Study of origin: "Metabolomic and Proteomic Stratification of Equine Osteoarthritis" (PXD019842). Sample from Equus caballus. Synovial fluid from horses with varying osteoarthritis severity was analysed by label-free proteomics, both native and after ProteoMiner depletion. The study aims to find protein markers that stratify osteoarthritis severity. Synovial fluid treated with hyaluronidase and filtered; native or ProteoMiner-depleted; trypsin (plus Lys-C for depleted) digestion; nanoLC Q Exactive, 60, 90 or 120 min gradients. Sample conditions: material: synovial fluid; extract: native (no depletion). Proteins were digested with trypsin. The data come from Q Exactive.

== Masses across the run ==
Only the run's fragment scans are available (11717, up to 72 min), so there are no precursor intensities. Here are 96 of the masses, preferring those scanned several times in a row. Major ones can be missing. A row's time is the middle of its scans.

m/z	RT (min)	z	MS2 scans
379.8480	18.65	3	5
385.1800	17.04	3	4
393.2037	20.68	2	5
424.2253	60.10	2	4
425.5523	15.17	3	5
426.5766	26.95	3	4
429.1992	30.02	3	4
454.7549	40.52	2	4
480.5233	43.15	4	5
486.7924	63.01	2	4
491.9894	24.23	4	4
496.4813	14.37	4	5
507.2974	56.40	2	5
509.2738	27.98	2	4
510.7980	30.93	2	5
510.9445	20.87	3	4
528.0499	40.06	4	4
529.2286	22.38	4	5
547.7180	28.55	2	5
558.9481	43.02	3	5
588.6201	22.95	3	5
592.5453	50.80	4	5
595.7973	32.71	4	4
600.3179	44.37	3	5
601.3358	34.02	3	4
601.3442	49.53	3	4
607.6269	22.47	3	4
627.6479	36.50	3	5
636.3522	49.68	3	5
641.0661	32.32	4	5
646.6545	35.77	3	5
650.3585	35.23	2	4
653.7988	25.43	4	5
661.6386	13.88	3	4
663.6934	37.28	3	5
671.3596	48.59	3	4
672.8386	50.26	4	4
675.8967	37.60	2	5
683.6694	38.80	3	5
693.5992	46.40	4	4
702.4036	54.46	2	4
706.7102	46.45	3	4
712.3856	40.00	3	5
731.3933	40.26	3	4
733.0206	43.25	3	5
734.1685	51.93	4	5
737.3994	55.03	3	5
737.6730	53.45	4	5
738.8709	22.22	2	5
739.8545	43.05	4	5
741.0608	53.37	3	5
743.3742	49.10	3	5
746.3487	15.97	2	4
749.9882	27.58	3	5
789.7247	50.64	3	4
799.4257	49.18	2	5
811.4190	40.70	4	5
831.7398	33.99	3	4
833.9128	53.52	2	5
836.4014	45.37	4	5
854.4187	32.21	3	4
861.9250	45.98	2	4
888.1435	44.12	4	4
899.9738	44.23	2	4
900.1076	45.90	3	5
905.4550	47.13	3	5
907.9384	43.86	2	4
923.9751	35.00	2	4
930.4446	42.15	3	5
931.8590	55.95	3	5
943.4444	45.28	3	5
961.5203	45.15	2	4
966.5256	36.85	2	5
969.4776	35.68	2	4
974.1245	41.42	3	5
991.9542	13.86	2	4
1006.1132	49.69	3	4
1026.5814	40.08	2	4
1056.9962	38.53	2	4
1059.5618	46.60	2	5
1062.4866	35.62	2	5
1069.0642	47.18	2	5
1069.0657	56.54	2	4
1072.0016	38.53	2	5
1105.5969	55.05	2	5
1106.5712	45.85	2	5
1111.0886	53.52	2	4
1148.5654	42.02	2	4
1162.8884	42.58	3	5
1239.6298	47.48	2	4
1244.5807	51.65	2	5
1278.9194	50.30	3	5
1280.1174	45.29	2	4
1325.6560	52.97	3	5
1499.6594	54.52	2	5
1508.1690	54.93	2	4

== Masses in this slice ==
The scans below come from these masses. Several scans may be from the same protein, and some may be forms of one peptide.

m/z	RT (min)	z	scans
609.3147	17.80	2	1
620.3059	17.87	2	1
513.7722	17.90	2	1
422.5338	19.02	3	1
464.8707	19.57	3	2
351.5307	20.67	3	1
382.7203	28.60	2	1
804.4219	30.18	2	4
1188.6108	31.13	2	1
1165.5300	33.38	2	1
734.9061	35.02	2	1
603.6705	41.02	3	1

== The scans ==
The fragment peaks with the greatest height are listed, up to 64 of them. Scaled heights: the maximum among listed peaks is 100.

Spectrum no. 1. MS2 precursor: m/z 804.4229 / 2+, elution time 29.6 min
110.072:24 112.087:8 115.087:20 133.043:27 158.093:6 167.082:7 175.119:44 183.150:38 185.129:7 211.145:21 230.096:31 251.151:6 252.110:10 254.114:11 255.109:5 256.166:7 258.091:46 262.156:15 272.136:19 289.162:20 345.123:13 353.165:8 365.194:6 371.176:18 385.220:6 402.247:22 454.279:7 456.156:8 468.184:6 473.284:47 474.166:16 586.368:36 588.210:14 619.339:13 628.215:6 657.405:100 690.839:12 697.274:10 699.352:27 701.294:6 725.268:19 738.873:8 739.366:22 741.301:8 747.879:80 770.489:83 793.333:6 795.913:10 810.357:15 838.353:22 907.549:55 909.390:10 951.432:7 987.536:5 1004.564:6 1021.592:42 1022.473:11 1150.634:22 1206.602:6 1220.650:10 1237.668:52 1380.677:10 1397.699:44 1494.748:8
Matches:
1. LPC[+57.0215]SENHLALALNR, firm
Source protein: Albumin (ALB, P35747)
Fragment annotation: y1 175.119, y2 289.162, y3 402.247, y4 473.284, y5 586.368, y6 657.405, y7 770.489, y8 907.549, y8++ 454.279, y9 1021.592, y10 1150.634, y11 1237.668, y11++ 619.339, y12 1397.699, y12++ 699.352, y13 1494.748, y13++ 747.879, b2 211.145, b3 371.176, b6 701.294, b7 838.353, b8 951.432, b9 1022.473, b11 1206.602, y1-NH3 158.093, y2-NH3 272.136, y3-NH3 385.220, y9-NH3 1004.564, y11-NH3 1220.650, y12-NH3 1380.677, y12-NH3++ 690.839, y13-H2O++ 738.873, y13-NH3++ 739.366, b3-H2O 353.165, a2 183.150, a7 810.357, parent-NH3++ 795.913, int. LA 185.129, int. PC[+57.0215]-CO 230.096, int. HL 251.151, int. NH 252.110, int. ALA 256.166, int. PC[+57.0215] 258.091, int. PC[+57.0215]S 345.123, int. NHL 365.194, int. SENH 468.184, int. PC[+57.0215]SE 474.166, int. PC[+57.0215]SEN 588.210, int. PC[+57.0215]SENH 725.268, imm. H 110.072, imm. R-NH3 112.087, imm. C(cam) 133.043

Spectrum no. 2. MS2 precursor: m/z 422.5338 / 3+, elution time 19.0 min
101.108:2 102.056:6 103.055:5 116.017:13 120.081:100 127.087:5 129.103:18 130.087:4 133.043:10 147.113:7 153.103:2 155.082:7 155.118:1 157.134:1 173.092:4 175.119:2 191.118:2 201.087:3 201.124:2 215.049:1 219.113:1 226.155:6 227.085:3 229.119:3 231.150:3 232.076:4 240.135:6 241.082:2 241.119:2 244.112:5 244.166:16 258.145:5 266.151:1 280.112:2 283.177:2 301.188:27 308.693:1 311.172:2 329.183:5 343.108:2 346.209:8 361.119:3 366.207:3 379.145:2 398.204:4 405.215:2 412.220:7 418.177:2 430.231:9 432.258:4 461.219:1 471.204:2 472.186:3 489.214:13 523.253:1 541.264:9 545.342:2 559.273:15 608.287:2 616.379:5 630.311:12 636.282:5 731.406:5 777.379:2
Matches:
1. KEAC[+57.0215]FAEEGPK, firm
Source protein: Albumin (ALB, P35747)
Fragment annotation: y1 147.113, y2 244.166, y3 301.188, y4 430.231, y5 559.273, y6 630.311, y7 777.379, b2 258.145, b3 329.183, b4 489.214, b5 636.282, y1-H2O 129.103, y1-NH3 130.087, y2-H2O 226.155, y3-H2O 283.177, y4-H2O 412.220, y5-H2O 541.264, b2-H2O 240.135, b2-NH3 241.119, b3-H2O 311.172, b4-H2O 471.204, b4-NH3 472.186, a1 101.108, a4 461.219, a5 608.287, int. GP-CO 127.087, int. GP 155.082, int. EA-CO 173.092, int. FA-CO 191.118, int. EA 201.087, int. FA 219.113, int. AC[+57.0215] 232.076, int. EAC[+57.0215]-H2O 343.108, int. EAC[+57.0215] 361.119, int. AC[+57.0215]F 379.145, imm. E 102.056, imm. F 120.081, imm. C(cam) 133.043

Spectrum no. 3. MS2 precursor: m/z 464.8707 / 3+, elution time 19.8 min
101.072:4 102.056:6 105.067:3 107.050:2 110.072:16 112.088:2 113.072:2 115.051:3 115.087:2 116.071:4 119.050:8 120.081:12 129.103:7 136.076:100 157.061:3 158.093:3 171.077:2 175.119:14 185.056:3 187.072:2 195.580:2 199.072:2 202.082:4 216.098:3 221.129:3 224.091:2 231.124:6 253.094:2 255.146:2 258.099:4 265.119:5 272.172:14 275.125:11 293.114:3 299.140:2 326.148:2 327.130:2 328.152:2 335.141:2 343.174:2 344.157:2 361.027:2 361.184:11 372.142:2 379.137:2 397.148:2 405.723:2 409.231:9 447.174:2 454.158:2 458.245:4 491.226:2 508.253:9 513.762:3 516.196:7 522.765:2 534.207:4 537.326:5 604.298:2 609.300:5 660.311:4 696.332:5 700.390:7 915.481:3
Matches:
1. HHDGSYSTFGER, firm
Source protein: Alpha-2-macroglobulin (A2M, F6RI47)
Fragment annotation: y1 175.119, y3 361.184, y4 508.253, y5 609.300, y6 696.332, b2 275.125, b3++ 195.580, b4 447.174, b4++ 224.091, b5 534.207, y1-NH3 158.093, y3-H2O 343.174, y3-NH3 344.157, y4-NH3 491.226, b3-H2O 372.142, b5-H2O 516.196, int. GE 187.072, int. HD 253.094, int. HDGS 397.148, imm. E 102.056, imm. H 110.072, imm. R-NH3 112.088, imm. F 120.081, imm. Y 136.076
Probably co-isolated: SNEGTYYESQYKHPR (4+, m/z 465.47): b2 202.082, y2 272.172, y3 409.231, y4 537.326, y5 700.390, y7 915.481

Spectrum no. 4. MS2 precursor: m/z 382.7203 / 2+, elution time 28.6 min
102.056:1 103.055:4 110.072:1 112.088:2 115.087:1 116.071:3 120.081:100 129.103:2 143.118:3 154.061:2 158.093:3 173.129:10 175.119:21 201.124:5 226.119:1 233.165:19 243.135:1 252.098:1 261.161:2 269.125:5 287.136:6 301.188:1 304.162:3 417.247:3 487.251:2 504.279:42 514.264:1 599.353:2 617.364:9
Matches: no confident match

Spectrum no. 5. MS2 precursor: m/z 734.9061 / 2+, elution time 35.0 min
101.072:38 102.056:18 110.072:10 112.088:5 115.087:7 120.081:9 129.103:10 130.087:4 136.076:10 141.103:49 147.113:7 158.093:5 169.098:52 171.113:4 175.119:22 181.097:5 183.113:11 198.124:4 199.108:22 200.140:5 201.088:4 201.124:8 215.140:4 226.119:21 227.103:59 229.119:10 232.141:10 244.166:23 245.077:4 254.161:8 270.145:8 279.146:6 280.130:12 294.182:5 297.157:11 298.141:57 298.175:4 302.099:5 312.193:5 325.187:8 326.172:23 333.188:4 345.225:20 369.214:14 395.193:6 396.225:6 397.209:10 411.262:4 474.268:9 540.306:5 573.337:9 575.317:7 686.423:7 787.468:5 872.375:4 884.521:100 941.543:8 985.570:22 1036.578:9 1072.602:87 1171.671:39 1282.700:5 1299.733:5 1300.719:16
Matches:
1. APQ[+0.9840]VSTPTLVEIGR, firm
Source protein: Albumin (ALB, P35747)
Fragment annotation: y1 175.119, y2 232.141, y3 345.225, y4 474.268, y5 573.337, y6 686.423, y7 787.468, y8 884.521, y9 985.570, y10 1072.602, y11 1171.671, y12 1300.719, b2 169.098, b3 298.141, b4 397.209, y1-NH3 158.093, y12-H2O 1282.700, b3-H2O 280.130, a2 141.103, a3 270.145, a4 369.214, int. IG 171.113, int. TP-H2O 181.097, int. TP 199.108, int. Q[+0.9840]V-CO 201.124, int. TL 215.140, int. PQ[+0.9840] 227.103, int. Q[+0.9840]V 229.119, int. PTL-H2O 294.182, int. PTL 312.193, int. PQ[+0.9840]V 326.172, int. PTLV 411.262, int. PTLVE 540.306, imm. E 102.056, imm. R-NH3 112.088

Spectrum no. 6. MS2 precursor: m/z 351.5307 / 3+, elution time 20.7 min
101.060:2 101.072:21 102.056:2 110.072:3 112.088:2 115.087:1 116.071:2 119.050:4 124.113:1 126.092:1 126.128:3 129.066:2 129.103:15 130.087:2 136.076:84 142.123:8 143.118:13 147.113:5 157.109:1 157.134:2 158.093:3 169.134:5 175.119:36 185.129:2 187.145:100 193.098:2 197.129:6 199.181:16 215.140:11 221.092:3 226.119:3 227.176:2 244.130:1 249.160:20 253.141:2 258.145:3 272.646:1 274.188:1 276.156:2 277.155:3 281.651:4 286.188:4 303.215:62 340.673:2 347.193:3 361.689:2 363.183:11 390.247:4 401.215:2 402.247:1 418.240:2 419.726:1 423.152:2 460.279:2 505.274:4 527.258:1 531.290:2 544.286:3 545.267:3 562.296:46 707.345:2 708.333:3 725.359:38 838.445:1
Matches:
1. TLIYGN[+0.9840]SKR, firm
Source protein: a variant or close relative of Immmunoglobulin lambda light chain variable region (IGL, A0A0A1E6K4)
Fragment annotation: y1 175.119, y2 303.215, y3 390.247, y4 505.274, y4++ 253.141, y5 562.296, y5++ 281.651, y6 725.359, y6++ 363.183, y7 838.445, y7++ 419.726, b2 215.140, y1-H2O 157.109, y1-NH3 158.093, y2-NH3 286.188, y5-H2O 544.286, y5-NH3 545.267, y5-H2O++ 272.646, y6-H2O 707.345, y6-NH3 708.333, b2-H2O 197.129, a2 187.145, int. YG-CO 193.098, int. LI-CO 199.181, int. YG 221.092, int. LI 227.176, int. IY-CO 249.160, int. IY 277.155, int. YGN[+0.9840]S 423.152, imm. R-NH3 112.088, imm. Y 136.076

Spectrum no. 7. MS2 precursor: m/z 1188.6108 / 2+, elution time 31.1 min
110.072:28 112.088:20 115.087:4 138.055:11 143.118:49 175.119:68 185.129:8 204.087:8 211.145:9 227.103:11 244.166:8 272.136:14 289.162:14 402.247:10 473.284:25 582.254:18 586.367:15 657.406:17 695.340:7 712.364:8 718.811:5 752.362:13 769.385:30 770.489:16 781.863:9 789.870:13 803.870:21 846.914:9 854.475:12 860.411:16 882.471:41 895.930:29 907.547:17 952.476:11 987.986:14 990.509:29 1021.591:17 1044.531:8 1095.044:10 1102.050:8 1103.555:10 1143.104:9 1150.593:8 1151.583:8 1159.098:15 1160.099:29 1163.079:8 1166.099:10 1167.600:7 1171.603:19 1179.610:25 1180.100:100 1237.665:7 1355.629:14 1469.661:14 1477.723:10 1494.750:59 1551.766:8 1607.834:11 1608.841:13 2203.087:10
Against scan 1, the neutral mass is about 768.38 Da heavier. Recurring here: that scan's y4, y5, y6, y7, y8, y9, y11 and y13. Moved by the same mass: scan 1's b6 to 1469.661 (b12 here).
Matches:
1. [+57.0215]-LPESERLPC[+57.0215]SENHLALALNR, tentative
2. LPE[+57.0215]SERLPC[+57.0215]SENHLALALNR, speculative
Source protein: Albumin (ALB, P35747), if the peptide is right
Fragment annotation, taking the likeliest candidate: y1 175.119, y2 289.162, y3 402.247, y4 473.284, y5 586.367, y6 657.406, y7 770.489, y8 907.547, y9 1021.591, y11 1237.665, y13 1494.750, y14 1607.834, y17++ 990.509, y19++ 1103.555, b6 769.385, b7 882.471, b11 1355.629, b12 1469.661, b13++ 803.870, b14++ 860.411, b15++ 895.930, b16++ 952.476, b17++ 987.986, b18++ 1044.531, y2-NH3 272.136, y13-NH3 1477.723, y19-NH3++ 1095.044, b6-NH3 752.362, a1 143.118, a7 854.475, parent-H2O++ 1179.610, parent-NH3++ 1180.100, int. LA 185.129, int. LP 211.145, int. PE 227.103, int. PESERL 712.364, imm. H 110.072, imm. R-NH3 112.088, y14 iso1 1608.841

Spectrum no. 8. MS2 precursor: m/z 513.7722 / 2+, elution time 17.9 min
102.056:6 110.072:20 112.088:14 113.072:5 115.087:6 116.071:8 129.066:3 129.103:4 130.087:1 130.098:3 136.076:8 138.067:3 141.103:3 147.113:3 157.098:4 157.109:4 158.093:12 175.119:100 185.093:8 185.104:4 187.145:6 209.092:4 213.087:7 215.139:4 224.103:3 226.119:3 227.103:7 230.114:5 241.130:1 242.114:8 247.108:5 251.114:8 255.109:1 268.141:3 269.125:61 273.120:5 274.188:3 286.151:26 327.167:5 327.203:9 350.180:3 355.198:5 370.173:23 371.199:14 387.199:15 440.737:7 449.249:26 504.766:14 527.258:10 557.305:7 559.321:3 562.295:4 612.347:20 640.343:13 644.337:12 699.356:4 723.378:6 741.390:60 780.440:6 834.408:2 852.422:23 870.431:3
Matches:
1. ERPSGIPDR, firm
Source protein: a variant or close relative of Immmunoglobulin lambda light chain variable region (IGL, A0A0A1E6K4)
Fragment annotation: y1 175.119, y3 387.199, y5 557.305, y6 644.337, y7 741.390, y7++ 371.199, y8++ 449.249, b2 286.151, b5 527.258, b6 640.343, b8 852.422, y1-H2O 157.109, y1-NH3 158.093, y2-NH3 273.120, y3-NH3 370.173, y7-H2O 723.378, y8-NH3++ 440.737, b2-H2O 268.141, b2-NH3 269.125, b8-H2O 834.408, a1 102.056, a6 612.347, parent-H2O++ 504.766, int. PS-CO 157.098, int. PS 185.093, int. PD 213.087, int. PSG-H2O 224.103, int. PSG 242.114, int. PSGI 355.198, imm. R-NH3 112.088

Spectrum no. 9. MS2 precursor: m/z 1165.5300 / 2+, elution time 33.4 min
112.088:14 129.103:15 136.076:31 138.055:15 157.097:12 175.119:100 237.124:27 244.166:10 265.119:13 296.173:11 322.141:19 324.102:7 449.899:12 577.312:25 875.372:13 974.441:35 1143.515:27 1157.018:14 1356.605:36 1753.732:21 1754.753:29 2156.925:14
Matches:
1. TYGVRPSSETYDVYC[+57.0215]YVDR, good
Source protein: Aggrecan core protein (ACAN, F7C3C6)
Fragment annotation: y1 175.119, y6 875.372, y7 974.441, y14 1753.732, b2 265.119, b3 322.141, b5 577.312, b12 1356.605, a2 237.124, parent-NH3++ 1157.018, int. GV-CO 129.103, int. GV 157.097, int. YC[+57.0215] 324.102, imm. R-NH3 112.088, imm. Y 136.076

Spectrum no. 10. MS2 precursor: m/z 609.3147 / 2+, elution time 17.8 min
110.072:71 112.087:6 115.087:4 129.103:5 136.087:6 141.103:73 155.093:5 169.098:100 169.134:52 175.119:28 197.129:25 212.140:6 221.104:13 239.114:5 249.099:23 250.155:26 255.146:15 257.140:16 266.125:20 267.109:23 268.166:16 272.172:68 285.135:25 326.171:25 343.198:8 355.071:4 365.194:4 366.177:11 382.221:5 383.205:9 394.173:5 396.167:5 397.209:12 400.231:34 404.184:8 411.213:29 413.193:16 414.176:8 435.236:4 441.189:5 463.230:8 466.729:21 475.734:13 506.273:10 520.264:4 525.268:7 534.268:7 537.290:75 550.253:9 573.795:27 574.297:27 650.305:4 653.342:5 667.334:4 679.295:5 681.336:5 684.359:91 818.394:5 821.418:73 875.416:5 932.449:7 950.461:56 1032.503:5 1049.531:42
Matches:
1. APVEHFHQPR, firm
Source protein: Alpha-2-macroglobulin (A2M, F6RI47)
Fragment annotation: y1 175.119, y2 272.172, y3 400.231, y4 537.290, y5 684.359, y6 821.418, y6++ 411.213, y7 950.461, y7++ 475.734, y8 1049.531, y8++ 525.268, y9++ 573.795, b2 169.098, b3 268.166, b4 397.209, b5 534.268, b6 681.336, b7 818.394, y2-NH3 255.146, y3-H2O 382.221, y3-NH3 383.205, y4-NH3 520.264, y5-NH3 667.334, y7-H2O 932.449, y7-H2O++ 466.729, y8-NH3 1032.503, b3-H2O 250.155, a2 141.103, a5 506.273, a6 653.342, int. PV-CO 169.134, int. PV 197.129, int. EH-CO 239.114, int. EH-H2O 249.099, int. HF-CO 257.140, int. HQ 266.125, int. EH 267.109, int. HF 285.135, int. PVE 326.171, int. VEH 366.177, int. EHF-H2O 396.167, int. FHQ 413.193, int. EHF 414.176, int. PVEH 463.230, int. HFHQ 550.253, imm. H 110.072, imm. R-NH3 112.087, y9++ iso1 574.297

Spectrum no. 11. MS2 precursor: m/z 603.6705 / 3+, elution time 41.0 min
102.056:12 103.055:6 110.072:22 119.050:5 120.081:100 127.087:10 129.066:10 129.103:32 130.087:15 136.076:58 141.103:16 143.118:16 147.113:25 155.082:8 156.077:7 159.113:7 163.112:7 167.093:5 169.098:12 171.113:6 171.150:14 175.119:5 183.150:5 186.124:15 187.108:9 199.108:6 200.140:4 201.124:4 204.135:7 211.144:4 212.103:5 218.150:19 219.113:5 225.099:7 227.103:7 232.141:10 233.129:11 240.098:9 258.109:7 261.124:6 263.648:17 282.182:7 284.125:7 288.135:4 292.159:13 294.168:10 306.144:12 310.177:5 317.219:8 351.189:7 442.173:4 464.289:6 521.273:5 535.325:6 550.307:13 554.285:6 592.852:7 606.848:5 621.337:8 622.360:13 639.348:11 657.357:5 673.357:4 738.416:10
Matches:
1. EQLK[+57.0215]TVLGNFSAFVAK, tentative
2. [+57.0215]-EQLKTVLGNFSAFVAK, speculative
Source protein: Albumin (ALB, P35747), if the peptide is right
Fragment annotation, taking the likeliest candidate: y1 147.113, y2 218.150, y3 317.219, y3++ 159.113, y4 464.289, y5 535.325, y6 622.360, b2 258.109, b5 657.357, b12++ 673.357, y1-H2O 129.103, y1-NH3 130.087, y2-H2O 200.140, y2-NH3 201.124, b2-H2O 240.098, b5-H2O 639.348, b6-H2O 738.416, a1 102.056, int. FSA-H2O 288.135, int. FSA 306.144, imm. F 120.081

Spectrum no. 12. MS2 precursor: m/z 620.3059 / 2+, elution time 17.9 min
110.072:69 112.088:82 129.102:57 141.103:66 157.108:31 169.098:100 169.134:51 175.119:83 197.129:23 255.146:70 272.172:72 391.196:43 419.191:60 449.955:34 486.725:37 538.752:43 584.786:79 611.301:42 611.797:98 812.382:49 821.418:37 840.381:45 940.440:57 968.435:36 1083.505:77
Relative to scan 10, this peptide measures about 21.98 Da heavier. Recurring here: scan 10's b2, y1, y2 and y6. Shifted by that mass, divided by the ion's charge: scan 10's b4 to 419.191, b7 to 840.381, y7++ to 486.725, y9++ to 584.786.
Matches:
1. APVEHFHQPR, carrying a sodium ion in place of a proton (+21.982 Da) at an undetermined site, good
Source protein: Alpha-2-macroglobulin (A2M, F6RI47)
Fragment annotation: y1 175.119, y2 272.172, y6 821.418, y7++ 486.725, y9++ 584.786, b2 169.098, b4 419.191, b7 840.381, b8 968.435, y1-H2O 157.108, y2-NH3 255.146, a2 141.103, a4 391.196, a7 812.382, a8 940.440, parent-H2O++ 611.301, parent-NH3++ 611.797, int. PV-CO 169.134, int. PV 197.129, imm. H 110.072, imm. R-NH3 112.088

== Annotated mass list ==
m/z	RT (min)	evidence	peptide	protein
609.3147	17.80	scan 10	APVEHFHQPR	A2M
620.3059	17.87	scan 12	APVEHFHQPR and a sodium ion in place of a proton (+21.982 Da), position not fixed by the fragments	A2M
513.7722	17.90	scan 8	ERPSGIPDR	a variant or close relative of IGL
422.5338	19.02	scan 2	KEAC[+57.0215]FAEEGPK	ALB
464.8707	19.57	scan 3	HHDGSYSTFGER	A2M
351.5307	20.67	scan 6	TLIYGN[+0.9840]SKR	a variant or close relative of IGL
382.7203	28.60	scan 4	unassigned	-
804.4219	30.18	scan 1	LPC[+57.0215]SENHLALALNR	ALB
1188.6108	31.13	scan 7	[+57.0215]-LPESERLPC[+57.0215]SENHLALALNR (uncertain)	ALB, if the peptide is right
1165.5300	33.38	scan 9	TYGVRPSSETYDVYC[+57.0215]YVDR	ACAN
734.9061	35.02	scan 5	APQ[+0.9840]VSTPTLVEIGR	ALB
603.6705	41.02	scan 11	EQLK[+57.0215]TVLGNFSAFVAK (uncertain)	ALB, if the peptide is right

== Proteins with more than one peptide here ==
- Scans 1, 2 and 5: 3 peptides of Albumin (ALB, P35747). These scans cover residues 438-451, 469-482 and 587-597 of its 607 residues. Scans 7 and 11 may belong here too.
- Scans 3, 10 and 12: 2 peptides of Alpha-2-macroglobulin (A2M, F6RI47). These scans cover residues 1023-1034 and 1194-1203 of its 1476 residues.
- Scans 6 and 8: 2 peptides of Immmunoglobulin lambda light chain variable region (IGL, A0A0A1E6K4) or of its close relatives.